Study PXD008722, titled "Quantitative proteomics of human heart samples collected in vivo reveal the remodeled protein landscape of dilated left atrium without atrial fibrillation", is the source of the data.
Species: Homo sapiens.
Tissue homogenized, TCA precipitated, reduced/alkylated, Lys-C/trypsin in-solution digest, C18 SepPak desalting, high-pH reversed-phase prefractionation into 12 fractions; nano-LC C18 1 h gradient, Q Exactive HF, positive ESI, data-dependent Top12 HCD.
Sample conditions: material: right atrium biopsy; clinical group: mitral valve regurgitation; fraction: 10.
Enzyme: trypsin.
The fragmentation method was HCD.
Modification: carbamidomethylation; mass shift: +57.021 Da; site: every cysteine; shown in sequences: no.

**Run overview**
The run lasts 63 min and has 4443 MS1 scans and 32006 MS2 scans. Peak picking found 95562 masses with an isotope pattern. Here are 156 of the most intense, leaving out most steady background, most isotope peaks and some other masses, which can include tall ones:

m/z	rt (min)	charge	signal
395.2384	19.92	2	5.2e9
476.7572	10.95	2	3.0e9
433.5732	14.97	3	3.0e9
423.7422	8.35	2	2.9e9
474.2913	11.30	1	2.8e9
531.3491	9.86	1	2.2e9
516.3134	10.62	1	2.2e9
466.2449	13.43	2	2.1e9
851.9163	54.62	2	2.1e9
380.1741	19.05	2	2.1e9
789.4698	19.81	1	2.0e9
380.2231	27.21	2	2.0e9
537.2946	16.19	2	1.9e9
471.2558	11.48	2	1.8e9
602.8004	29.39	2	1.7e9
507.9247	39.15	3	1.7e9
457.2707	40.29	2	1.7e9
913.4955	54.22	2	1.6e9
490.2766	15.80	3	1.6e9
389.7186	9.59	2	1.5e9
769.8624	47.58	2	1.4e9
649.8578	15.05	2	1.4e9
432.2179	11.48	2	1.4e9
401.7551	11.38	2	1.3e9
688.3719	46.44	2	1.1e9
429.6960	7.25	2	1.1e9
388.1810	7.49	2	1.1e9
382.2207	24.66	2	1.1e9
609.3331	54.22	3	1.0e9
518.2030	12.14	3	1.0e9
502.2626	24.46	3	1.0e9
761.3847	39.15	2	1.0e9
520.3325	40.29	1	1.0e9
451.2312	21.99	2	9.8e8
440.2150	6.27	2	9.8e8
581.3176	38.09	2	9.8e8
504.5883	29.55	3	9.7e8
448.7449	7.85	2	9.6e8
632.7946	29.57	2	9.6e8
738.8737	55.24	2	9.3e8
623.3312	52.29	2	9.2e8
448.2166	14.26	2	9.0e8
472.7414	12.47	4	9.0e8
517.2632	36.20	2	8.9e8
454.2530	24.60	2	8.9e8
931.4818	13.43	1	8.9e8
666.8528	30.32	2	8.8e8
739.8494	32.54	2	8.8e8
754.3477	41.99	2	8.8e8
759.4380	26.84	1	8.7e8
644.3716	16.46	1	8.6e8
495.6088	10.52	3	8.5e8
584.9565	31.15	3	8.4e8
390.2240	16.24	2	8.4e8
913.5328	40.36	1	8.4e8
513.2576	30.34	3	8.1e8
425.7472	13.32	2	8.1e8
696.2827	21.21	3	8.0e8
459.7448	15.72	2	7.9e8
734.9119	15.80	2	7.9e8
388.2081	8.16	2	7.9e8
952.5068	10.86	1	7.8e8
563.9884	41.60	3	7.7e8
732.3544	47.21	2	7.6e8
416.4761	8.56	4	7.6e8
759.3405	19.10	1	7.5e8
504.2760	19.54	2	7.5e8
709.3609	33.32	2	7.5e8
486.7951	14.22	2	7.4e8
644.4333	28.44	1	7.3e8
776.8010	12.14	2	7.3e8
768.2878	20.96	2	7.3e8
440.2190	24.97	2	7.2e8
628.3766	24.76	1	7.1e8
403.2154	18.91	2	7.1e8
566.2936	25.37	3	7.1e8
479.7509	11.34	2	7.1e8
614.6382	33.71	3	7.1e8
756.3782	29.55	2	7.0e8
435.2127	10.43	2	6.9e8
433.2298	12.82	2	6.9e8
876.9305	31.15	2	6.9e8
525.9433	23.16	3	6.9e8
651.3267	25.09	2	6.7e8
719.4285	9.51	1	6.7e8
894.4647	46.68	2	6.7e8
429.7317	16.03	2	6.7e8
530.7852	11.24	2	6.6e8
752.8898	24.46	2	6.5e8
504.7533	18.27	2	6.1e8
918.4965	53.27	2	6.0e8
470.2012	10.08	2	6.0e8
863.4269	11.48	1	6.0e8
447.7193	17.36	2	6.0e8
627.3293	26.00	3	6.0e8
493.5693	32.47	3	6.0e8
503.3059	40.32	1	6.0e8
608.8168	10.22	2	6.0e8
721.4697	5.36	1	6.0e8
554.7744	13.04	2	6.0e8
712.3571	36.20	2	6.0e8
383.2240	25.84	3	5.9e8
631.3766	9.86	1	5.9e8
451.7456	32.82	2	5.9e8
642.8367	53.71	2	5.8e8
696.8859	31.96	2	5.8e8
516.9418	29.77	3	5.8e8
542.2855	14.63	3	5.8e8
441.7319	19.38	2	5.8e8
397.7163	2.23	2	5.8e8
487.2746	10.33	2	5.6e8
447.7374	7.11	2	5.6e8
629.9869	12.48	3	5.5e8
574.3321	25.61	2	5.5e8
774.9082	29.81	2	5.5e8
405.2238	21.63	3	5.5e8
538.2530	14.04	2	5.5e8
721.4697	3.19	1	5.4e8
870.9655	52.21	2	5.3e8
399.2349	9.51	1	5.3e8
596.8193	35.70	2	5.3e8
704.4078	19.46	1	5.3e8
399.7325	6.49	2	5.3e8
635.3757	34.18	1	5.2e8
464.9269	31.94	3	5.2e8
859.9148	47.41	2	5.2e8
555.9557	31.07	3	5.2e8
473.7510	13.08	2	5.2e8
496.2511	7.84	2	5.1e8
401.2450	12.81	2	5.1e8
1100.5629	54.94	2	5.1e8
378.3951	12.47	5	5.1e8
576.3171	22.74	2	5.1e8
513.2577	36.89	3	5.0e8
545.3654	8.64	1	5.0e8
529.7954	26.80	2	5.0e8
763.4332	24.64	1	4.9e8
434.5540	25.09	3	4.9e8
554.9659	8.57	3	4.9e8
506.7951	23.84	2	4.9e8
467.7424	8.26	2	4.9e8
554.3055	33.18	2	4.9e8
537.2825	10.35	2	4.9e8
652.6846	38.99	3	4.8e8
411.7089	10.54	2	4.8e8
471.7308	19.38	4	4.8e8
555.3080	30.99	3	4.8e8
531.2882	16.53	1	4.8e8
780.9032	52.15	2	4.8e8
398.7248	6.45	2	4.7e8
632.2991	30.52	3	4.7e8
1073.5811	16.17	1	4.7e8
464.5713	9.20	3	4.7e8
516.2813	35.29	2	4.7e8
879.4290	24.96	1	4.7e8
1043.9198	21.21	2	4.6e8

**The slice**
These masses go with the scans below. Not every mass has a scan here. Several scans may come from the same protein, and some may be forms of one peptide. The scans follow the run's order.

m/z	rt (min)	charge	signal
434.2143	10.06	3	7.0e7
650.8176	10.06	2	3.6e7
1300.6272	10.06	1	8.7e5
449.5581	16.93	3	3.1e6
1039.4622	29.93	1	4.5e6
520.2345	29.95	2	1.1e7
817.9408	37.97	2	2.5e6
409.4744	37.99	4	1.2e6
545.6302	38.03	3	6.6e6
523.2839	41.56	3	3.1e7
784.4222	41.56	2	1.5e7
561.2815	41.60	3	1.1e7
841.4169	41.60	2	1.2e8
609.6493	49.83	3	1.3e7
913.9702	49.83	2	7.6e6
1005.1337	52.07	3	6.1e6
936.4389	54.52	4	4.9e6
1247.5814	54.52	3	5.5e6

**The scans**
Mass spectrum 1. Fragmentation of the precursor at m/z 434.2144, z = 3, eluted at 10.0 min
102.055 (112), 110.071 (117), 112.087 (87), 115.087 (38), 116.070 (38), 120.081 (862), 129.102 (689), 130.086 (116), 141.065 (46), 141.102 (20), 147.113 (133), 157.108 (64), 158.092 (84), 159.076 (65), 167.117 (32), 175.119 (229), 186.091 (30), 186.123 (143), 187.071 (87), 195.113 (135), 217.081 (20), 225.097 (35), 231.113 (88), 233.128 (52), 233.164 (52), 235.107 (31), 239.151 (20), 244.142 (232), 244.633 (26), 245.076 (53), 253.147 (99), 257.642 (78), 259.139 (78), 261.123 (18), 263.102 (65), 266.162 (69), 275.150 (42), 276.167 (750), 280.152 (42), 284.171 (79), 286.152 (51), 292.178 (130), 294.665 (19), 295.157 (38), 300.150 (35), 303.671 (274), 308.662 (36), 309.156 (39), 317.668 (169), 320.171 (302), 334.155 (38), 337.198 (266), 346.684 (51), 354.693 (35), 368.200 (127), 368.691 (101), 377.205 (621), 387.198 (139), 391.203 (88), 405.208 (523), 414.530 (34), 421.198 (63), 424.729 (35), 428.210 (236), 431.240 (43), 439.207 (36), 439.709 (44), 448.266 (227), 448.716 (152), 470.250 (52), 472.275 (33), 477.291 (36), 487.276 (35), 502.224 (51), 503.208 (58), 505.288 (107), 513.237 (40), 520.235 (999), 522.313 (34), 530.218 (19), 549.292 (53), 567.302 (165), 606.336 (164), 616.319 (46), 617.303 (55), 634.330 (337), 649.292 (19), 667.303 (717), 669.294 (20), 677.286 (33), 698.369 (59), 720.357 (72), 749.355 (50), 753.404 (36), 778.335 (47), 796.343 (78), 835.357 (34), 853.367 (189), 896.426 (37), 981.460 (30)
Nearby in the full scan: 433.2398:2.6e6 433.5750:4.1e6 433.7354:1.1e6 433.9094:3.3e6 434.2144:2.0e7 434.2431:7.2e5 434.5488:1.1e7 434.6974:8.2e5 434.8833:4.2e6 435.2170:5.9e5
Interpretation: RYKGEFDETR
Chance of being right: 0.99
Lower-ranked matches: none
Protein: Myomesin-1 (MYOM1, P52179)
Labelled peaks: 520.24 = y(4); 120.08 = immonium F; 276.17 = y(2); 667.30 = y(5); 405.21 = y(3); 634.33 = b(5); 320.17 = b(2); 428.21 = prec-H2O(3+); 244.14 = b(4)-H2O(2+); 175.12 = y(1); 448.27 = b(3); 853.37 = y(7); 317.67 = b(5)(2+); 606.34 = a(5); 448.72 = b(7)(2+); 186.12 = internal KG; 387.20 = y(3)-H2O; 292.18 = a(2); 102.06 = immonium E; 505.29 = b(4); 253.15 = b(4)(2+); 391.20 = b(6)(2+); 112.09 = immonium R-NH3; 187.07 = internal GE; 158.09 = y(1)-NH3; 796.34 = y(6); 259.14 = y(2)-NH3; 159.08 = internal GE-CO; 263.10 = internal FD; 157.11 = y(1)-H2O; 503.21 = y(4)-NH3; 617.30 = b(5)-NH3; 245.08 = internal DE; 502.22 = y(4)-H2O; 778.34 = y(6)-H2O; 616.32 = b(5)-H2O; 439.71 = b(7)-H2O(2+); 431.24 = b(3)-NH3; 513.24 = b(8)(2+); 309.16 = b(5)-NH3(2+); 334.16 = y(5)(2+); 896.43 = b(7); 477.29 = a(4); 308.66 = b(5)-H2O(2+); 487.28 = b(4)-H2O; 835.36 = y(7)-H2O; 235.11 = internal FD-CO; 981.46 = y(8); 244.63 = b(4)-NH3(2+); 217.08 = internal DE-CO; 649.29 = y(5)-H2O

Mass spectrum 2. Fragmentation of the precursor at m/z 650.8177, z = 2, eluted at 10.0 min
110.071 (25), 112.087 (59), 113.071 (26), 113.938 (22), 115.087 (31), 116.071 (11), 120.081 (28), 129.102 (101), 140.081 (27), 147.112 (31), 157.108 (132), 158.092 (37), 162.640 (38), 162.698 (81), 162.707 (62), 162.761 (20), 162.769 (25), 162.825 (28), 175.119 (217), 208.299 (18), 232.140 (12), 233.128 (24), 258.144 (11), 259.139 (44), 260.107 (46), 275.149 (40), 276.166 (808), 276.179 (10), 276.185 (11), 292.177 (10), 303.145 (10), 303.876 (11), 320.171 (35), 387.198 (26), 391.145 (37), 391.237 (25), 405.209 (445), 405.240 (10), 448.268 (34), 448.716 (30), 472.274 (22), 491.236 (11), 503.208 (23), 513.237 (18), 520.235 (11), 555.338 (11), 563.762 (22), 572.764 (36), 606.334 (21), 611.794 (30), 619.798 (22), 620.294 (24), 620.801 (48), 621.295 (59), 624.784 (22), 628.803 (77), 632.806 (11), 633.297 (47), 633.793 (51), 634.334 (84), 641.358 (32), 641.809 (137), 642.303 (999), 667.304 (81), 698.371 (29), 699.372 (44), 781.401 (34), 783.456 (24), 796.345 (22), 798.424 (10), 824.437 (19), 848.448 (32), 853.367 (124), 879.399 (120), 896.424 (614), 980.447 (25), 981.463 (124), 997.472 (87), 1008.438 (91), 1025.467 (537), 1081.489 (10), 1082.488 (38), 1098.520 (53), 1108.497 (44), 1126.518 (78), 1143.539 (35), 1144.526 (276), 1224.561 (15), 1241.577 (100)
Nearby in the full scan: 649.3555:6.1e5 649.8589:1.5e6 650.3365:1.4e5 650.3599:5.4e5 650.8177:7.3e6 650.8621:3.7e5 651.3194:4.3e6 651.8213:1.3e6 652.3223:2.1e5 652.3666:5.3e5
Same neutral mass as scan 1, in a different charge state and at about the same time. The peaks in common include scan 1's y(1), y(2), y(3), y(4), y(5), y(6), y(7) and y(8).
Interpretation: RYKGEFDETR
Chance of being right: 0.99
Lower-ranked matches: none
Protein: Myomesin-1 (MYOM1, P52179)
Labelled peaks: 642.30 = prec-NH3(2+); 276.17 = y(2); 896.42 = b(7); 1025.47 = b(8); 405.21 = y(3); 1144.53 = y(9); 175.12 = y(1); 641.81 = prec-H2O(2+); 157.11 = y(1)-H2O; 853.37 = y(7); 981.46 = y(8); 879.40 = b(7)-NH3; 1008.44 = b(8)-NH3; 997.47 = a(8); 634.33 = b(5); 667.30 = y(5); 1126.52 = b(9); 112.09 = immonium R-NH3; 1098.52 = a(9); 259.14 = y(2)-NH3; 1108.50 = b(9)-H2O; 158.09 = y(1)-NH3; 572.76 = y(9)(2+); 320.17 = b(2); 448.27 = b(3); 781.40 = b(6); 448.72 = b(7)(2+); 120.08 = immonium F; 387.20 = y(3)-H2O; 503.21 = y(4)-NH3; 563.76 = b(9)(2+); 796.35 = y(6); 606.33 = a(5); 513.24 = b(8)(2+); 491.24 = y(8)(2+); 520.24 = y(4); 303.15 = b(2)-NH3; 292.18 = a(2)

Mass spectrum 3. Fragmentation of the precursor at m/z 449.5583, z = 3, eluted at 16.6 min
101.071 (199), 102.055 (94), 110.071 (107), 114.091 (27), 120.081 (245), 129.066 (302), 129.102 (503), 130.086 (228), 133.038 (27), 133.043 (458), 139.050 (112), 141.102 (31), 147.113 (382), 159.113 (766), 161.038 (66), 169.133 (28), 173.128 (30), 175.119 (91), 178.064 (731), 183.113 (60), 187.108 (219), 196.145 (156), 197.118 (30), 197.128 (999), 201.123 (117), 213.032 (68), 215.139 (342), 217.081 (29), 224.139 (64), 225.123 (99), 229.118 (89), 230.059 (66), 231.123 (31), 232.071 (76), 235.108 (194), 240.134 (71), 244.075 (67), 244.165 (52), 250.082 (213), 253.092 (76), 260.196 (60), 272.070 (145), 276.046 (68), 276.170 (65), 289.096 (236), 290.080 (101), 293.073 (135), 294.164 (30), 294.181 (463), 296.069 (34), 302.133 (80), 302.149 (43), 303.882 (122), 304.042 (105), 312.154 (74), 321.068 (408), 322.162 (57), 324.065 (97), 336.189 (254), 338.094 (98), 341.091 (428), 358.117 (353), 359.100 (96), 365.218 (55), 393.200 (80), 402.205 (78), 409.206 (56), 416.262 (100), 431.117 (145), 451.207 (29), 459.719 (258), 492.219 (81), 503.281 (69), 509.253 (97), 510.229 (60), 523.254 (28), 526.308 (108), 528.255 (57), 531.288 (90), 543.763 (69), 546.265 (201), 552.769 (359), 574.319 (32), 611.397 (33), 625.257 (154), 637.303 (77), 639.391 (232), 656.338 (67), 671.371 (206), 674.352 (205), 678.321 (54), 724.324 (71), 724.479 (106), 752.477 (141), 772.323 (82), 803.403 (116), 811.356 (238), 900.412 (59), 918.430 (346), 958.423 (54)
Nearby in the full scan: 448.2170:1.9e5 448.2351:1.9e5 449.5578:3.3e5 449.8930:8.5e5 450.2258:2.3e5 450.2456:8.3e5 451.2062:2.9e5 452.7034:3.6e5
Interpretation: EISVDEKHDFK
Chance of being right: 0.99
Lower-ranked matches: none
Protein: Myomesin-1 (MYOM1, P52179)
Labelled peaks: 129.10 = y(1)-H2O; 294.18 = y(2); 147.11 = y(1); 552.77 = y(9)(2+); 918.43 = y(7); 215.14 = a(2); 459.72 = y(7)(2+); 120.08 = immonium F; 130.09 = y(1)-NH3; 546.27 = y(4); 803.40 = y(6); 110.07 = immonium H; 225.12 = b(2)-H2O; 509.25 = y(8)(2+); 102.06 = a(1); 302.13 = internal SVD; 393.20 = y(6)-H2O(2+); 402.21 = y(6)(2+); 312.15 = b(3)-H2O; 543.76 = y(9)-H2O(2+); 276.17 = y(2)-H2O; 510.23 = internal DEKH; 900.41 = y(7)-H2O; 528.26 = y(4)-H2O; 409.21 = y(3); 451.21 = y(7)-NH3(2+)

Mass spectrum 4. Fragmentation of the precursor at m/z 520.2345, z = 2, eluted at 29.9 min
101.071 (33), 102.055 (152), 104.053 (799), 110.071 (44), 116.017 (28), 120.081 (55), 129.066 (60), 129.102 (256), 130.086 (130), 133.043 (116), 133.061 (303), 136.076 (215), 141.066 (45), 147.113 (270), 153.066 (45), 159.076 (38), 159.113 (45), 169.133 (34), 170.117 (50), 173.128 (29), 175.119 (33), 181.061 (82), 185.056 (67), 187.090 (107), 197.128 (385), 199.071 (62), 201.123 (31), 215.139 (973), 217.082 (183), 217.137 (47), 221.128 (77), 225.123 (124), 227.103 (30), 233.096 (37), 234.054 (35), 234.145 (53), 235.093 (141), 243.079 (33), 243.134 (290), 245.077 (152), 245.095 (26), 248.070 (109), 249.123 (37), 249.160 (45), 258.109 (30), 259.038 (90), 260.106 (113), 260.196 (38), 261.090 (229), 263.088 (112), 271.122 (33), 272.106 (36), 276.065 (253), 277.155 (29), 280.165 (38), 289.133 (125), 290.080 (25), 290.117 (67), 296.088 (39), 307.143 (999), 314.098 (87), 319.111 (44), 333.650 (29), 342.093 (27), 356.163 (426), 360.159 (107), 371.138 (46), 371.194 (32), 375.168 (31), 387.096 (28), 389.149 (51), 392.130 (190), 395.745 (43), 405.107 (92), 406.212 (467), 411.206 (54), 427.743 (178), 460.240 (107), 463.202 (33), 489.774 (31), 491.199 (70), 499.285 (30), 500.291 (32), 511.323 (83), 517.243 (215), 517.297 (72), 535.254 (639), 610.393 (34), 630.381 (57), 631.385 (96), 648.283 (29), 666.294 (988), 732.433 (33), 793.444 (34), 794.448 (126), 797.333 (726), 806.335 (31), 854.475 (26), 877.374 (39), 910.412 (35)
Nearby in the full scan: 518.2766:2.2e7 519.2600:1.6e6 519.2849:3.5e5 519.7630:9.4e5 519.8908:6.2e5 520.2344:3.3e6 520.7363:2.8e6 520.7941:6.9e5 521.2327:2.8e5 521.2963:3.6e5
Interpretation: ELMMEVCK
Chance of being right: 0.99
Lower-ranked matches: none
Protein: Myomesin-1 (MYOM1, P52179)
Labelled peaks: 307.14 = y(2); 666.29 = y(5); 215.14 = a(2); 104.05 = immonium M; 797.33 = y(6); 535.25 = y(4); 406.21 = y(3); 356.16 = b(3)-H2O; 243.13 = b(2); 147.11 = y(1); 129.10 = y(1)-H2O; 261.09 = internal ME; 517.24 = y(4)-H2O; 392.13 = internal MME; 102.06 = a(1); 235.09 = internal MM-CO; 130.09 = y(1)-NH3; 289.13 = y(2)-H2O; 225.12 = b(2)-H2O; 133.04 = immonium C(cam); 260.11 = internal VC; 263.09 = internal MM; 360.16 = internal MEV; 491.20 = internal MMEV; 290.12 = y(2)-NH3; 389.15 = internal EVC; 371.14 = internal EVC-H2O; 233.10 = internal ME-CO; 910.41 = y(7); 243.08 = internal ME-H2O; 333.65 = y(5)(2+); 648.28 = y(5)-H2O

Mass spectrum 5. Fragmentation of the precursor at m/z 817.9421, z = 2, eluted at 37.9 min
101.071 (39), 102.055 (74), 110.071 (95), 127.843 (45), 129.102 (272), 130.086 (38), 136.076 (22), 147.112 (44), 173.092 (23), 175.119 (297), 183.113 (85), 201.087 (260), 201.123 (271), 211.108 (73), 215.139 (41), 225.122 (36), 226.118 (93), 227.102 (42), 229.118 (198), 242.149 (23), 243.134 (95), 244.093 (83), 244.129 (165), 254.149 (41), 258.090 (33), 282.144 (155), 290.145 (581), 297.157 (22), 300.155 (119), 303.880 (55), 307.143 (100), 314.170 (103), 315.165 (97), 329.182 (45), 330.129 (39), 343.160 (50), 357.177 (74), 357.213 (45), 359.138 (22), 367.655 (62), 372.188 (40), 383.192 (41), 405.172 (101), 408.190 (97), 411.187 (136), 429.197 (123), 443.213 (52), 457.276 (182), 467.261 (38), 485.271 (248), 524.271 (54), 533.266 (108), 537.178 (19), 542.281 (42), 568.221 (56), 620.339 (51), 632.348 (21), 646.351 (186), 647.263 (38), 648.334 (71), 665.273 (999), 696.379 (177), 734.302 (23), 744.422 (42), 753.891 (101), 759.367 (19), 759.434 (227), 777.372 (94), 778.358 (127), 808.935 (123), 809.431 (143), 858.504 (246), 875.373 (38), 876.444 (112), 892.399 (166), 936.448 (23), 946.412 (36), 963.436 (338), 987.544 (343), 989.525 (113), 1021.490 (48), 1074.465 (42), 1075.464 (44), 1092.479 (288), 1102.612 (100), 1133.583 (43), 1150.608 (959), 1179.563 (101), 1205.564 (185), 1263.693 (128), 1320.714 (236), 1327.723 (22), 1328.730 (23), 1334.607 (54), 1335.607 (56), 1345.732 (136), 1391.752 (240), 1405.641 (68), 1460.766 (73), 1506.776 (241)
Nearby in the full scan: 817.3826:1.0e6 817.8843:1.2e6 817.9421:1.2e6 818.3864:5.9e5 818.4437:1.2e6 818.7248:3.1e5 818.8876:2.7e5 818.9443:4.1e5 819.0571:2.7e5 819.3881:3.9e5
Interpretation: KDAGIYEVILKDDR
Chance of being right: 0.99
Lower-ranked matches: none
Protein: Myomesin-1 (MYOM1, P52179)
Labelled peaks: 1150.61 = y(9); 290.15 = y(2); 987.54 = y(8); 175.12 = y(1); 201.12 = internal EV-CO; 485.27 = b(5); 858.50 = y(7); 1506.78 = y(13); 1391.75 = y(12); 1320.71 = y(11); 759.43 = y(6); 229.12 = internal EV; 646.35 = y(5); 457.28 = a(5); 696.38 = y(12)(2+); 244.13 = b(2); 809.43 = prec-NH3(2+); 1345.73 = b(12); 1263.69 = y(10); 808.94 = prec-H2O(2+); 989.53 = b(9); 876.44 = b(8); 533.27 = y(4); 405.17 = y(3); 753.89 = y(13)(2+); 1102.61 = b(10); 315.17 = b(3); 777.37 = b(7); 226.12 = b(2)-H2O; 244.09 = internal DAG; 102.06 = immonium E; 357.18 = internal DAGI; 1460.77 = b(13); 211.11 = internal EV-H2O; 648.33 = b(6); 620.34 = a(6); 357.21 = internal LKD; 1133.58 = y(9)-NH3; 227.10 = b(2)-NH3; 372.19 = b(4); 467.26 = b(5)-H2O; 242.15 = internal AGI; 1328.73 = b(12)-H2O M+1; 136.08 = immonium Y; 297.16 = b(3)-H2O; 1327.72 = b(12)-H2O; 632.35 = y(10)(2+); 759.37 = b(7)-H2O

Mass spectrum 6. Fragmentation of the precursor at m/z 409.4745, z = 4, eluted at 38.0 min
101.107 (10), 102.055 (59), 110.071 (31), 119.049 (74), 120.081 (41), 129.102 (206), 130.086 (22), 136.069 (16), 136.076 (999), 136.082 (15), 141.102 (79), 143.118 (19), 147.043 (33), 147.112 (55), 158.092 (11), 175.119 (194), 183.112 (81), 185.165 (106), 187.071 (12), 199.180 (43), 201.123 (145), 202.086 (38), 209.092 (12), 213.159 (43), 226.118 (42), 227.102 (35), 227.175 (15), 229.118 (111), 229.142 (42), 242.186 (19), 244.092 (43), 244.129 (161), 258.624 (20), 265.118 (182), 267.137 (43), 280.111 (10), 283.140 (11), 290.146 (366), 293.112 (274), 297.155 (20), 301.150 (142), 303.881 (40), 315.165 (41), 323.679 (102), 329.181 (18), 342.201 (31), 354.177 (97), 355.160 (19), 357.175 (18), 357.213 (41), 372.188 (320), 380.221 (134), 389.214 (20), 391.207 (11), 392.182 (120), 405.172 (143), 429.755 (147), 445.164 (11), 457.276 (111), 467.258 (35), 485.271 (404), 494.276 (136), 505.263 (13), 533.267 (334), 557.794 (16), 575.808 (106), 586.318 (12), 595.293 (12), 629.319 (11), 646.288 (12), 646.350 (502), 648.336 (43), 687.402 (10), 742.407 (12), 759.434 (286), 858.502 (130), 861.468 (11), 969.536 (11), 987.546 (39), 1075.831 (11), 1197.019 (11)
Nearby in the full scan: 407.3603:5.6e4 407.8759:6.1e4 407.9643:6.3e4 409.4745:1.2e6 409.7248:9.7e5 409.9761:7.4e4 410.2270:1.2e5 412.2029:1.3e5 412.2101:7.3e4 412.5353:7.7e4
Same neutral mass as scan 5, in a different charge state and at about the same time. Recurring here: that scan's y(1), y(2), y(3), y(4), y(5), y(6), y(7) and y(8).
Interpretation: KDAGIYEVILKDDR
Chance of being right: 0.99
Lower-ranked matches: none
Protein: Myomesin-1 (MYOM1, P52179)
Labelled peaks: 136.08 = immonium Y; 646.35 = y(5); 485.27 = b(5); 290.15 = y(2); 533.27 = y(4); 372.19 = b(4); 759.43 = y(6); 293.11 = internal YE; 175.12 = y(1); 265.12 = internal YE-CO; 244.13 = b(2); 429.76 = y(7)(2+); 201.12 = internal EV-CO; 405.17 = y(3); 494.28 = y(8)(2+); 380.22 = y(6)(2+); 858.50 = y(7); 392.18 = internal YEV; 457.28 = a(5); 229.12 = internal EV; 575.81 = y(9)(2+); 185.17 = internal VI-CO; 323.68 = y(5)(2+); 354.18 = b(4)-H2O; 102.06 = immonium E; 648.34 = b(6); 244.09 = internal DAG; 267.14 = y(4)(2+); 199.18 = internal IL-CO; 213.16 = internal VI; 226.12 = b(2)-H2O; 357.21 = internal LKD; 315.17 = b(3); 987.55 = y(8); 467.26 = b(5)-H2O; 227.10 = b(2)-NH3; 342.20 = internal EVI; 297.16 = b(3)-H2O; 258.62 = y(4)-NH3(2+); 355.16 = b(4)-NH3; 242.19 = internal LK; 357.18 = internal DAGI; 227.18 = internal IL; 505.26 = internal IYEV; 742.41 = y(6)-NH3; 187.07 = internal DA; 629.32 = y(5)-NH3; 969.54 = y(8)-H2O; 158.09 = y(1)-NH3; 101.11 = a(1)

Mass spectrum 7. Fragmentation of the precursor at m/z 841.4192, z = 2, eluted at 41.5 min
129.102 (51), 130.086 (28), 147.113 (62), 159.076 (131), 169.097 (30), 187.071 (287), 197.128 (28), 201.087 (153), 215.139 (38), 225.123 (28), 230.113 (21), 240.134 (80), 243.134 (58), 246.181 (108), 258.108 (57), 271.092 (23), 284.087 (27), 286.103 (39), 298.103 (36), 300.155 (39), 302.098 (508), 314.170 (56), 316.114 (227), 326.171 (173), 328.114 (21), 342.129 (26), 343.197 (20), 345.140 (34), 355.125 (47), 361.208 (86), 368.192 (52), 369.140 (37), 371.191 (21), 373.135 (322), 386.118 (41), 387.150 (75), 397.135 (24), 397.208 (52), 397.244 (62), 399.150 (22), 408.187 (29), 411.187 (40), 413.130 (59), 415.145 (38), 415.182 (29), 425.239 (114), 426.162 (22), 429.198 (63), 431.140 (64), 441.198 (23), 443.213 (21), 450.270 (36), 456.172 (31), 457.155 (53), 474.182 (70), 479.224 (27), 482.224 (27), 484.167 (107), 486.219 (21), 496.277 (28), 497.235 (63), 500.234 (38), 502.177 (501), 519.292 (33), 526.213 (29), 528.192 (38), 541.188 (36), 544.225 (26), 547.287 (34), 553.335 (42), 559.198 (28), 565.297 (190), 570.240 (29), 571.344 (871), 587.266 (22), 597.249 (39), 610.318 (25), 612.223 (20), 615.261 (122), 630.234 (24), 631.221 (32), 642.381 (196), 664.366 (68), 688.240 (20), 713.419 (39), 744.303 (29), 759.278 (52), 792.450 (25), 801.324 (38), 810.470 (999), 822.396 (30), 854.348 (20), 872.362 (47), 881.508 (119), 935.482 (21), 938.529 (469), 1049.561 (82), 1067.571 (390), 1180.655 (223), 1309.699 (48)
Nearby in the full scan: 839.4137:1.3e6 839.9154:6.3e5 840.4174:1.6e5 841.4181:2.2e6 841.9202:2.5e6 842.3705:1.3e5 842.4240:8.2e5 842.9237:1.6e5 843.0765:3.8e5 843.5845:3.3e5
Interpretation: DADAEIEGAPAAPLDVK
Chance of being right: 0.99
Lower-ranked matches: none
Protein: Myomesin-1 (MYOM1, P52179)
Labelled peaks: 810.47 = y(8); 571.34 = y(5); 302.10 = b(3); 502.18 = b(5); 938.53 = y(10); 1067.57 = y(11); 373.14 = b(4); 187.07 = b(2); 316.11 = internal DAE; 1180.66 = y(12); 642.38 = y(6); 565.30 = internal PAAPLD; 326.17 = internal PLD; 201.09 = internal AE; 159.08 = a(2); 615.26 = b(6); 881.51 = y(9); 425.24 = internal PLDV; 246.18 = y(2); 484.17 = b(5)-H2O; 361.21 = y(3); 1049.56 = y(11)-H2O; 240.13 = internal APA; 387.15 = internal ADAE; 474.18 = a(5); 429.20 = internal DAEI; 147.11 = y(1); 243.13 = internal EI; 258.11 = internal ADA; 314.17 = internal AEI; 397.21 = internal APLD; 129.10 = y(1)-H2O; 1309.70 = y(13); 355.13 = b(4)-H2O; 872.36 = b(9); 553.34 = y(5)-H2O; 713.42 = y(7); 597.25 = b(6)-H2O; 300.16 = internal IEG; 215.14 = internal EI-CO; 801.32 = b(8); 450.27 = internal PAAPL; 298.10 = internal DAE-H2O; 345.14 = a(4); 169.10 = internal AP; 744.30 = b(7); 225.12 = internal EI-H2O; 130.09 = y(1)-NH3; 284.09 = b(3)-H2O; 587.27 = a(6); 371.19 = internal IEGA; 443.21 = internal AEIE; 854.35 = b(9)-H2O; 343.20 = y(3)-H2O

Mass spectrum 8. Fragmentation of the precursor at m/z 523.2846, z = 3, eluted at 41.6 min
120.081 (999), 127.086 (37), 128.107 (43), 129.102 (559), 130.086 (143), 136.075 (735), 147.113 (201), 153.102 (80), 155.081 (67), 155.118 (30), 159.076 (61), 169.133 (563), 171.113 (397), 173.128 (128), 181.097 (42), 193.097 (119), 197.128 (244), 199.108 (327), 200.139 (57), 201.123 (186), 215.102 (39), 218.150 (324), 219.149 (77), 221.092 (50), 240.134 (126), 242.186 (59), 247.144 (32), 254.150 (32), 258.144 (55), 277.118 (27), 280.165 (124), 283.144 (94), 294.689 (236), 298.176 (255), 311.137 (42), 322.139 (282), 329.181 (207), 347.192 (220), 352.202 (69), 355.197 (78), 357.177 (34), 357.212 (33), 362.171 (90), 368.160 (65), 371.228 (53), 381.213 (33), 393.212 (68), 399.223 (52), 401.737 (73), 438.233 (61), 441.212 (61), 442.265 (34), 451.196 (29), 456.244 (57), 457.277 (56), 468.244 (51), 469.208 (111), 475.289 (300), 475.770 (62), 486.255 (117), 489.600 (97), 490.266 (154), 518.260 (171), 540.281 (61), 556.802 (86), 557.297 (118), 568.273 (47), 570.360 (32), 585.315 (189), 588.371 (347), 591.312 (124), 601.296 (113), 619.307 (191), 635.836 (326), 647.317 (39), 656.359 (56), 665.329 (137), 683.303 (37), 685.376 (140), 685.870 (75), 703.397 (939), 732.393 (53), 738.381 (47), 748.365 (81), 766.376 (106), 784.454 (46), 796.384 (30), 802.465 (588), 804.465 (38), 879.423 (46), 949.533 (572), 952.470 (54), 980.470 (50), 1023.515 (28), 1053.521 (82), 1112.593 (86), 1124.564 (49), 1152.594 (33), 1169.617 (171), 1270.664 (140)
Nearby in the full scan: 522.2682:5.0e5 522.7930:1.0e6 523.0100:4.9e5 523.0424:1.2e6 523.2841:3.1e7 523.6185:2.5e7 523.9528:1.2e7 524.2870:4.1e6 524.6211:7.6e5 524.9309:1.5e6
Interpretation: TPVTGYFVDLKEAK
Chance of being right: 0.95
Lower-ranked matches: none
Protein: Myomesin-1 (MYOM1, P52179)
Labelled peaks: 120.08 = immonium F; 703.40 = y(6); 136.08 = immonium Y; 802.47 = y(7); 949.53 = y(8); 169.13 = internal PV-CO; 129.10 = y(1)-H2O; 171.11 = a(2); 588.37 = y(5); 199.11 = b(2); 635.84 = y(11)(2+); 218.15 = y(2); 475.29 = y(4); 322.14 = internal TGY; 298.18 = b(3); 197.13 = internal PV; 294.69 = y(5)(2+); 347.19 = y(3); 329.18 = y(3)-H2O; 147.11 = y(1); 619.31 = b(6); 585.32 = y(10)(2+); 201.12 = y(2)-NH3; 518.26 = internal PVTGY; 1169.62 = y(10); 130.09 = y(1)-NH3; 1270.66 = y(11); 685.38 = y(12)(2+); 665.33 = internal PVTGYF; 240.13 = internal KE-H2O; 591.31 = a(6); 280.17 = b(3)-H2O; 193.10 = internal GY-CO; 486.26 = internal DLKE; 601.30 = b(6)-H2O; 469.21 = internal TGYF; 766.38 = b(7); 489.60 = y(13)(3+); 283.14 = internal YF-CO; 362.17 = internal FVD; 1112.59 = y(9); 556.80 = y(9)(2+); 748.37 = b(7)-H2O; 355.20 = internal PVTG; 219.15 = internal FV-CO; 401.74 = y(7)(2+); 352.20 = y(6)(2+); 368.16 = internal GYF; 159.08 = internal TG; 438.23 = b(5)-H2O; 242.19 = internal LK; 456.24 = b(5); 200.14 = y(2)-H2O; 457.28 = y(4)-H2O; 258.14 = internal KE; 952.47 = a(9); 371.23 = a(4); 399.22 = b(4); 221.09 = internal GY; 980.47 = b(9); 738.38 = a(7); 784.45 = y(7)-H2O; 311.14 = internal YF; 181.10 = b(2)-H2O; 215.10 = internal VD; 442.27 = internal LKEA; 357.21 = internal DLK; 381.21 = b(4)-H2O; 1152.59 = y(10)-NH3; 570.36 = y(5)-H2O; 247.14 = internal FV

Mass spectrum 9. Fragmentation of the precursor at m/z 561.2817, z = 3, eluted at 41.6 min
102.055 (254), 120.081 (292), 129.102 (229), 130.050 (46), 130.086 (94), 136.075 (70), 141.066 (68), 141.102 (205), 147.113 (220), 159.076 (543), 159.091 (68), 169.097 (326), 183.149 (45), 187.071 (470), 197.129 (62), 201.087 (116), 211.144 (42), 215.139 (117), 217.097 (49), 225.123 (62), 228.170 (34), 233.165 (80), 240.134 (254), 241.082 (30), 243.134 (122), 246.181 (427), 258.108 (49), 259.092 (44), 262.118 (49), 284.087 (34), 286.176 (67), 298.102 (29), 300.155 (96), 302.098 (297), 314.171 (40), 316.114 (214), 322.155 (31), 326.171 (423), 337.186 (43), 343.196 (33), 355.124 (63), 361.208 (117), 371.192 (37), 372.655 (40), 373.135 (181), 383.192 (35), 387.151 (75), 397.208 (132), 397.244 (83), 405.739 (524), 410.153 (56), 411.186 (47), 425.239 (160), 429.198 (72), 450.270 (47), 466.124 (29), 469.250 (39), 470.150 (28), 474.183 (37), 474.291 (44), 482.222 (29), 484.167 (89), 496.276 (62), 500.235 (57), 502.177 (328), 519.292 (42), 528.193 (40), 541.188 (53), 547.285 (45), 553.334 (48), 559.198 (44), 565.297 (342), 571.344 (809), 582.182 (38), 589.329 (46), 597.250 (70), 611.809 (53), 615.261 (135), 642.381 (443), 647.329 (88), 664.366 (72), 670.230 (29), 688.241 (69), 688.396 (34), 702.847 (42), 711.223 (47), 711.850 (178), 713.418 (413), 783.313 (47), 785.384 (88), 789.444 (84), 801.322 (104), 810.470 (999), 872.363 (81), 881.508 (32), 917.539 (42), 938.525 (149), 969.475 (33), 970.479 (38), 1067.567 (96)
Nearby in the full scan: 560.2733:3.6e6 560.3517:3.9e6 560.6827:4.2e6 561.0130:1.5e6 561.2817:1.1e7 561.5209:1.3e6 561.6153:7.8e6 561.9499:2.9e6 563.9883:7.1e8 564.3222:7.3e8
The same neutral mass as scan 7, in a different charge state and at about the same time. Recurring here: scan 7's y(3), y(5), y(6), y(7), y(8), y(9), y(10) and y(11).
Interpretation: DADAEIEGAPAAPLDVK
Chance of being right: 0.99
Lower-ranked matches: none
Protein: Myomesin-1 (MYOM1, P52179)
Labelled peaks: 810.47 = y(8); 571.34 = y(5); 159.08 = a(2); 405.74 = y(8)(2+); 187.07 = b(2); 642.38 = y(6); 246.18 = y(2); 326.17 = internal PLD; 713.42 = y(7); 565.30 = internal PAAPLD; 502.18 = b(5); 169.10 = internal AP; 302.10 = b(3); 240.13 = internal APA; 102.06 = immonium E; 129.10 = y(1)-H2O; 147.11 = y(1); 316.11 = internal DAE; 141.10 = internal AP-CO; 373.14 = b(4); 425.24 = internal PLDV; 938.53 = y(10); 615.26 = b(6); 397.21 = internal APLD; 243.13 = internal EI; 215.14 = internal EI-CO; 361.21 = y(3); 201.09 = internal AE; 801.32 = b(8); 300.16 = internal IEG; 1067.57 = y(11); 130.09 = y(1)-NH3; 484.17 = b(5)-H2O; 872.36 = b(9); 387.15 = internal ADAE; 429.20 = internal DAEI; 597.25 = b(6)-H2O; 286.18 = y(5)(2+); 355.12 = b(4)-H2O; 225.12 = internal EI-H2O; 258.11 = internal ADA; 553.33 = y(5)-H2O; 783.31 = b(8)-H2O; 450.27 = internal PAAPL; 183.15 = internal PL-CO; 474.29 = y(4); 337.19 = internal PAAP; 211.14 = internal PL; 314.17 = internal AEI; 474.18 = a(5); 371.19 = internal IEGA; 228.17 = y(2)-H2O; 284.09 = b(3)-H2O; 343.20 = y(3)-H2O; 881.51 = y(9); 298.10 = internal DAE-H2O

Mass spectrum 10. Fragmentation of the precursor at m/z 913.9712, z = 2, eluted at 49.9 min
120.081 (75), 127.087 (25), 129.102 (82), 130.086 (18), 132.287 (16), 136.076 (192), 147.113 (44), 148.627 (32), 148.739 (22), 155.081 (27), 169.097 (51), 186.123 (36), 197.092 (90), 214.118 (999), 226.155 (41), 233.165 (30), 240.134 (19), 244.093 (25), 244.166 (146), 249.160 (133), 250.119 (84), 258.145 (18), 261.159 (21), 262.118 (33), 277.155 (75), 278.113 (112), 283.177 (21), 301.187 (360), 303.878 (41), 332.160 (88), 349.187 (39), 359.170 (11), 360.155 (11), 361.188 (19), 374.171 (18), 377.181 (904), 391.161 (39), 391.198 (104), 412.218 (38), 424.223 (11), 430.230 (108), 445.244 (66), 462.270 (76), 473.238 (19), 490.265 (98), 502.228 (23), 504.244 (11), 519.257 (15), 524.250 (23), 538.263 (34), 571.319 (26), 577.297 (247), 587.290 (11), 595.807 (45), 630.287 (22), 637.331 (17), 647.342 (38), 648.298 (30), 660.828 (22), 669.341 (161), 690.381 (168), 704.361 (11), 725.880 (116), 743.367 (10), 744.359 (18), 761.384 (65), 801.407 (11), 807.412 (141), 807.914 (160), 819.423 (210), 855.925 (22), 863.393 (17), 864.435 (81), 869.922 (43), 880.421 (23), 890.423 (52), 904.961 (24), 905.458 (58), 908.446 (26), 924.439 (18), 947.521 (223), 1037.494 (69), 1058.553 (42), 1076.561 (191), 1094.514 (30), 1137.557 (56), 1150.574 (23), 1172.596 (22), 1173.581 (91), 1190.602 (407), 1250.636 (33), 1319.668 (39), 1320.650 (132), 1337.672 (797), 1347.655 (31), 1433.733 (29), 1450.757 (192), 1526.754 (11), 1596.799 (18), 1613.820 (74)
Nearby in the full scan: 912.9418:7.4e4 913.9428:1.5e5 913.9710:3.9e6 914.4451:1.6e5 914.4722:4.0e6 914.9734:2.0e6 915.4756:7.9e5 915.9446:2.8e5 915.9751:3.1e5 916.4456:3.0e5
Interpretation: VNYIFNEKEIFEGPK
Chance of being right: 0.99
Lower-ranked matches: none
Protein: Myomesin-1 (MYOM1, P52179)
Labelled peaks: 214.12 = b(2); 377.18 = b(3); 1337.67 = y(11); 1190.60 = y(10); 301.19 = y(3); 577.30 = y(5); 947.52 = y(8); 819.42 = y(7); 136.08 = immonium Y; 1450.76 = y(12); 1076.56 = y(9); 690.38 = y(6); 669.34 = y(11)(2+); 807.91 = y(13)(2+) M+1; 244.17 = y(2); 807.41 = y(13)(2+); 249.16 = internal YI-CO; 1320.65 = y(11)-NH3; 725.88 = y(12)(2+); 278.11 = internal NY; 430.23 = y(4); 391.20 = internal NYI; 490.27 = b(4); 1173.58 = y(10)-NH3; 197.09 = b(2)-NH3; 250.12 = internal NY-CO; 129.10 = y(1)-H2O; 864.44 = y(14)(2+); 462.27 = a(4); 120.08 = immonium F; 277.16 = internal YI; 1613.82 = y(13); 905.46 = prec-NH3(2+); 1137.56 = b(9); 595.81 = y(10)(2+); 147.11 = y(1); 1058.55 = y(9)-H2O; 226.16 = y(2)-H2O; 349.19 = a(3); 1319.67 = y(11)-H2O; 391.16 = internal FNE; 412.22 = y(4)-H2O; 186.12 = a(2); 538.26 = internal NYIF; 262.12 = internal FN; 1250.64 = b(10); 233.17 = internal IF-CO; 1433.73 = y(12)-NH3; 155.08 = internal GP; 244.09 = internal NE; 127.09 = internal GP-CO; 904.96 = prec-H2O(2+); 880.42 = b(7); 1172.60 = y(10)-H2O; 660.83 = y(11)-NH3(2+); 855.93 = y(14)-NH3(2+); 261.16 = internal IF; 283.18 = y(3)-H2O; 473.24 = b(4)-NH3; 240.13 = internal EK-H2O; 258.15 = internal EK; 1596.80 = y(13)-NH3; 130.09 = y(1)-NH3; 863.39 = b(7)-NH3; 637.33 = b(5); 519.26 = internal FNEK; 424.22 = internal YIF; 1526.75 = b(12); 504.24 = internal IFNE; 359.17 = b(3)-H2O; 801.41 = y(7)-H2O; 360.16 = b(3)-NH3; 587.29 = y(10)-NH3(2+)

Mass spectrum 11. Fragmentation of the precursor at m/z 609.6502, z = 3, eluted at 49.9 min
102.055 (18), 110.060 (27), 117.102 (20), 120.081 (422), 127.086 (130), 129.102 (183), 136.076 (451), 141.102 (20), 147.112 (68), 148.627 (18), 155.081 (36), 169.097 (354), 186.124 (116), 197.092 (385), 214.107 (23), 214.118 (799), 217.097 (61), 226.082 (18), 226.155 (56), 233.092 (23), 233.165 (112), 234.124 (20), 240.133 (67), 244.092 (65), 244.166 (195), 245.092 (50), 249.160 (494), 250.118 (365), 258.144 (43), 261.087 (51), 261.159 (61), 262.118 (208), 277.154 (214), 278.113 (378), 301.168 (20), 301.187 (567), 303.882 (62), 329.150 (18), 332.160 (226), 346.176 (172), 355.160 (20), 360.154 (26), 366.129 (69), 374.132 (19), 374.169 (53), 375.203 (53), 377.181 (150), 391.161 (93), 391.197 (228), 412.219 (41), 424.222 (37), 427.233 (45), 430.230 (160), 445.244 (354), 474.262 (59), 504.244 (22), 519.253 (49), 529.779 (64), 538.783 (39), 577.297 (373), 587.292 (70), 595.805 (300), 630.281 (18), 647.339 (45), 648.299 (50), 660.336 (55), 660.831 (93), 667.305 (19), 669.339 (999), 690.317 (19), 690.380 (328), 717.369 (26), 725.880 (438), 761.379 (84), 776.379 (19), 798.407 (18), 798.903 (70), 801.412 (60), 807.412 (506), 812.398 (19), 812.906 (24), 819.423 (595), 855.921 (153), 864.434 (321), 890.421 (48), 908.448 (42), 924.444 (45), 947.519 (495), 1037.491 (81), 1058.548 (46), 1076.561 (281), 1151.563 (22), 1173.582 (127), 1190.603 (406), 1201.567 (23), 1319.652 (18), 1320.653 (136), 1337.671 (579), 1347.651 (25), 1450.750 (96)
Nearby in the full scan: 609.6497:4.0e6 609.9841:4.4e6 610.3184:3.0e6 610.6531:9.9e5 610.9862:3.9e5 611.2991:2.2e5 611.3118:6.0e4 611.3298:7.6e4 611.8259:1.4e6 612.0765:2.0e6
The same neutral mass as scan 10, in a different charge state and at about the same time. The peaks in common include that scan's y(10), y(10)(2+), y(11), y(11)(2+), y(12), y(12)(2+), y(13)(2+) and y(14)(2+).
Interpretation: VNYIFNEKEIFEGPK
Chance of being right: 0.99
Lower-ranked matches: none
Protein: Myomesin-1 (MYOM1, P52179)
Labelled peaks: 669.34 = y(11)(2+); 214.12 = b(2); 819.42 = y(7); 1337.67 = y(11); 301.19 = y(3); 807.41 = y(13)(2+); 947.52 = y(8); 249.16 = internal YI-CO; 136.08 = immonium Y; 725.88 = y(12)(2+); 120.08 = immonium F; 1190.60 = y(10); 197.09 = b(2)-NH3; 278.11 = internal NY; 577.30 = y(5); 250.12 = internal NY-CO; 690.38 = y(6); 864.43 = y(14)(2+); 595.81 = y(10)(2+); 1076.56 = y(9); 391.20 = internal NYI; 277.15 = internal YI; 262.12 = internal FN; 244.17 = y(2); 129.10 = y(1)-H2O; 430.23 = y(4); 855.92 = y(14)-NH3(2+); 377.18 = b(3); 1320.65 = y(11)-NH3; 127.09 = internal GP-CO; 1173.58 = y(10)-NH3; 186.12 = a(2); 233.17 = internal IF-CO; 1450.75 = y(12); 391.16 = internal FNE; 660.83 = y(11)-NH3(2+); 587.29 = y(10)-NH3(2+); 798.90 = y(13)-NH3(2+); 147.11 = y(1); 240.13 = internal EK-H2O; 244.09 = internal NE; 529.78 = y(9)-H2O(2+); 261.16 = internal IF; 801.41 = y(7)-H2O; 474.26 = y(8)(2+); 226.16 = y(2)-H2O; 660.34 = y(11)-H2O(2+); 375.20 = internal IFN; 519.25 = internal FNEK; 1058.55 = y(9)-H2O; 258.14 = internal EK; 412.22 = y(4)-H2O; 538.78 = y(9)(2+); 424.22 = internal YIF; 155.08 = internal GP; 360.15 = b(3)-NH3; 717.37 = y(12)-NH3(2+); 504.24 = internal IFNE; 234.12 = internal FN-CO; 798.41 = y(13)-H2O(2+); 226.08 = internal NE-H2O; 102.06 = immonium E; 1319.65 = y(11)-H2O

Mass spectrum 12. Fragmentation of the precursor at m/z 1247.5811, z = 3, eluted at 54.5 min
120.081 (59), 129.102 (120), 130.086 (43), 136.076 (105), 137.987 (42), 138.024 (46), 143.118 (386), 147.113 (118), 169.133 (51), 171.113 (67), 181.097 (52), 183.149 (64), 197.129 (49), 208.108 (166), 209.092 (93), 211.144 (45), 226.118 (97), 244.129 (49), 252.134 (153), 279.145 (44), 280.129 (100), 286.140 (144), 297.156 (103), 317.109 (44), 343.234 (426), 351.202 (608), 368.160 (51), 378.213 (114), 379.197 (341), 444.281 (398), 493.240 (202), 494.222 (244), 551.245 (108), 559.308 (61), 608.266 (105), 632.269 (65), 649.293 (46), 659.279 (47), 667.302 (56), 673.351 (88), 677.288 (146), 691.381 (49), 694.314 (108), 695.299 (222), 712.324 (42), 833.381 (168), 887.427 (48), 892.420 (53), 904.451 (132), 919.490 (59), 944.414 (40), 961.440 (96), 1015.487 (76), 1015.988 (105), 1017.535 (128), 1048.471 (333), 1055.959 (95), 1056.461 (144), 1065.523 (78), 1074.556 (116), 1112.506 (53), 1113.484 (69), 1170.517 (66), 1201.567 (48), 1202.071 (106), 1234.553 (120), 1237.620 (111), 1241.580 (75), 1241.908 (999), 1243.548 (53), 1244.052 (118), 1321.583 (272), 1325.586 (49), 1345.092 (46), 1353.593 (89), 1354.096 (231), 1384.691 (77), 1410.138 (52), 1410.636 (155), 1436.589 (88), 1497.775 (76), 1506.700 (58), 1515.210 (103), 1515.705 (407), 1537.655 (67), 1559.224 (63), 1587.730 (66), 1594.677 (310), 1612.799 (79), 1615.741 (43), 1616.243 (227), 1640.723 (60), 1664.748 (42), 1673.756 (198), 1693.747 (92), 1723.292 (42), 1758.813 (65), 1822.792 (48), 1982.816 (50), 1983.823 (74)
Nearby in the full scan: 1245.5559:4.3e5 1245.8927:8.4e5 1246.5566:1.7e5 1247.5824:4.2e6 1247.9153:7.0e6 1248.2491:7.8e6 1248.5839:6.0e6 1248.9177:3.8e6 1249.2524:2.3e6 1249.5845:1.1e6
Interpretation: QPAVDGGSPILGYFIDKCEVGTDSWSQCNDTPVK
Chance of being right: 0.99
Lower-ranked matches: none
Protein: Myomesin-1 (MYOM1, P52179)
Labelled peaks: 1241.91 = prec-NH3(3+); 343.23 = y(3); 444.28 = y(4); 143.12 = internal AV-CO; 379.20 = b(4)-NH3; 1048.47 = y(9); 1594.68 = y(14); 1321.58 = y(11); 494.22 = b(5)-NH3; 1354.10 = y(23)(2+) M+1; 695.30 = b(8)-NH3; 493.24 = b(5)-H2O; 833.38 = y(7); 208.11 = b(2)-H2O; 1410.64 = y(24)(2+) M+1; 286.14 = internal AVD; 1056.46 = y(18)(2+) M+1; 904.45 = b(10)-H2O; 1017.54 = b(11)-H2O; 129.10 = y(1)-H2O; 1234.55 = y(10); 1244.05 = y(21)(2+) M+1; 147.11 = y(1); 1074.56 = b(12)-H2O; 378.21 = b(4)-H2O; 1237.62 = b(13)-H2O; 551.25 = b(6)-NH3; 694.31 = b(8)-H2O; 1202.07 = b(23)-NH3(2+); 1015.99 = b(19)-NH3(2+); 136.08 = immonium Y; 608.27 = b(7)-NH3; 297.16 = b(3); 1515.21 = y(26)(2+); 280.13 = b(3)-NH3; 226.12 = b(2); 961.44 = y(8); 1055.96 = y(18)(2+); 209.09 = b(2)-NH3; 1693.75 = y(15); 1353.59 = y(23)(2+); 673.35 = y(6); 1612.80 = b(16)-H2O; 1384.69 = b(14)-H2O; 1497.78 = b(15)-H2O; 1015.49 = b(19)-H2O(2+); 1241.58 = prec-H2O(3+); 1983.82 = y(17) M+1; 1113.48 = y(19)(2+); 1537.66 = y(13); 171.11 = internal AV; 183.15 = internal PI-CO; 559.31 = y(5); 1640.72 = b(30)-NH3(2+); 120.08 = immonium F; 1506.70 = y(26)-NH3(2+); 1243.55 = y(21)(2+); 1410.14 = y(24)(2+); 368.16 = internal GYF; 169.13 = internal PV-CO; 1982.82 = y(17); 691.38 = internal PILGYF; 197.13 = internal PV; 244.13 = internal DK; 1201.57 = b(23)-H2O(2+); 1822.79 = y(16); 211.14 = internal PI; 279.15 = b(3)-H2O; 317.11 = internal DGGS; 130.09 = y(1)-NH3; 1615.74 = y(29)(2+); 712.32 = b(8); 1664.75 = y(30)-NH3(2+); 944.41 = y(8)-NH3

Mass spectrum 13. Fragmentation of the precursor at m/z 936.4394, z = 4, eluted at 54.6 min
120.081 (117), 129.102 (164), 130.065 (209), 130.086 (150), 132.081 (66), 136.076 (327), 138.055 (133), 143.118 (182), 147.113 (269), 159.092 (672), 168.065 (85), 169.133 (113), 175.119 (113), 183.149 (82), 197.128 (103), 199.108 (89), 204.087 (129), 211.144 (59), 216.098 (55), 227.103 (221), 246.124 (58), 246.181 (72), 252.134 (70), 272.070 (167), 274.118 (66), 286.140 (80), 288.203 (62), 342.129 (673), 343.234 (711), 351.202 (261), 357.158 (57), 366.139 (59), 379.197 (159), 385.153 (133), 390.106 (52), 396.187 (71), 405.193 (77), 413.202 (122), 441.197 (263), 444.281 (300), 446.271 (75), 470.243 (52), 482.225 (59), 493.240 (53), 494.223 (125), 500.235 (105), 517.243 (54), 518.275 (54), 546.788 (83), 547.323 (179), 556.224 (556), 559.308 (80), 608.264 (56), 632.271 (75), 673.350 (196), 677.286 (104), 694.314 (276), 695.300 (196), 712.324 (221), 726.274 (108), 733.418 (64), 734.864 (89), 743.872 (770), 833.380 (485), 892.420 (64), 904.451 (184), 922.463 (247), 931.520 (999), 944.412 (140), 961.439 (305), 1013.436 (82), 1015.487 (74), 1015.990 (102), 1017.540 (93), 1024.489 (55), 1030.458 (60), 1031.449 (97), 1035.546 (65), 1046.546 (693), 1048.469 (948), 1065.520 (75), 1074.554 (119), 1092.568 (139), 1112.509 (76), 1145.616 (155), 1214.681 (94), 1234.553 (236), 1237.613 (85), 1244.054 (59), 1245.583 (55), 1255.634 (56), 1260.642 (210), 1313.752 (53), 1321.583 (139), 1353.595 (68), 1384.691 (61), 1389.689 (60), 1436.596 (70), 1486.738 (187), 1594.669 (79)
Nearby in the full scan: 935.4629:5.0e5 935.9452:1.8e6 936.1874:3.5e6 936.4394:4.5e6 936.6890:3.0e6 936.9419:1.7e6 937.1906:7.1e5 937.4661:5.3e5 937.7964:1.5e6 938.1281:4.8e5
Interpretation: QPAVDGGSPILGYFIDKCEVGTDSWSQCNDTPVK at M+2
Chance of being right: 0.99
Lower-ranked matches: none
Protein: Myomesin-1 (MYOM1, P52179)
Labelled peaks: 1048.47 = y(9); 343.23 = y(3); 159.09 = immonium W; 833.38 = y(7); 136.08 = immonium Y; 961.44 = y(8); 444.28 = y(4); 694.31 = b(8)-H2O; 147.11 = y(1); 922.46 = b(10); 1234.55 = y(10); 712.32 = b(8); 695.30 = b(8)-NH3; 673.35 = y(6); 904.45 = b(10)-H2O; 129.10 = y(1)-H2O; 379.20 = b(4)-NH3; 130.09 = y(1)-NH3; 944.41 = y(8)-NH3; 1092.57 = b(12); 1321.58 = y(11); 494.22 = b(5)-NH3; 413.20 = internal DTPV; 1074.55 = b(12)-H2O; 120.08 = immonium F; 169.13 = internal PV-CO; 197.13 = internal PV; 1015.99 = b(19)-H2O(2+) M+1; 1031.45 = y(9)-NH3; 1017.54 = b(11)-H2O; 199.11 = internal TP; 1237.61 = b(13)-H2O; 183.15 = internal PI-CO; 286.14 = internal AVD; 559.31 = y(5); 1594.67 = y(14); 1065.52 = b(20)-NH3(2+); 1015.49 = b(19)-H2O(2+); 246.18 = y(2); 1353.60 = y(23)(2+); 274.12 = internal SW; 1035.55 = b(11); 1384.69 = b(14)-H2O; 1030.46 = y(9)-H2O; 211.14 = internal PI; 246.12 = internal SW-CO; 1255.63 = b(13); 608.26 = b(7)-NH3; 1245.58 = b(24)-NH3(2+); 216.10 = internal SQ; 1024.49 = b(19)(2+); 517.24 = internal IDKC; 493.24 = b(5)-H2O; 390.11 = internal CND

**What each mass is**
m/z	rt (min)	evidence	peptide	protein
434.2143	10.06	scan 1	RYKGEFDETR	MYOM1
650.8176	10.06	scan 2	RYKGEFDETR	MYOM1
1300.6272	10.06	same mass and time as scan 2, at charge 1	RYKGEFDETR	MYOM1
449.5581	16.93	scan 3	EISVDEKHDFK	MYOM1
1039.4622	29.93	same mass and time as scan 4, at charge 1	ELMMEVCK	MYOM1
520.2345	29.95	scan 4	ELMMEVCK	MYOM1
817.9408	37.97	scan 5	KDAGIYEVILKDDR	MYOM1
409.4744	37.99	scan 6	KDAGIYEVILKDDR	MYOM1
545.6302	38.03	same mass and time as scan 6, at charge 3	KDAGIYEVILKDDR	MYOM1
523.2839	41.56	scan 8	TPVTGYFVDLKEAK	MYOM1
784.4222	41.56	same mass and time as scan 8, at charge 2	TPVTGYFVDLKEAK	MYOM1
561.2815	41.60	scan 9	DADAEIEGAPAAPLDVK	MYOM1
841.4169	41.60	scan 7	DADAEIEGAPAAPLDVK	MYOM1
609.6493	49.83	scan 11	VNYIFNEKEIFEGPK	MYOM1
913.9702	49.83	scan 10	VNYIFNEKEIFEGPK	MYOM1
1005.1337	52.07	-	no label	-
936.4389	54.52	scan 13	QPAVDGGSPILGYFIDKCEVGTDSWSQCNDTPVK at M+2	MYOM1
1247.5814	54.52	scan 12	QPAVDGGSPILGYFIDKCEVGTDSWSQCNDTPVK	MYOM1

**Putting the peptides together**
- Scans 1, 2, 3, 4, 5, 6, 7, 8, 9, 10, 11, 12 and 13: 8 peptides of Myomesin-1 (MYOM1, P52179). These scans cover residues 371-380, 501-517, 532-565, 1068-1081, 1275-1289, 1397-1407, 1421-1434 and 1450-1457 of its 1685 residues.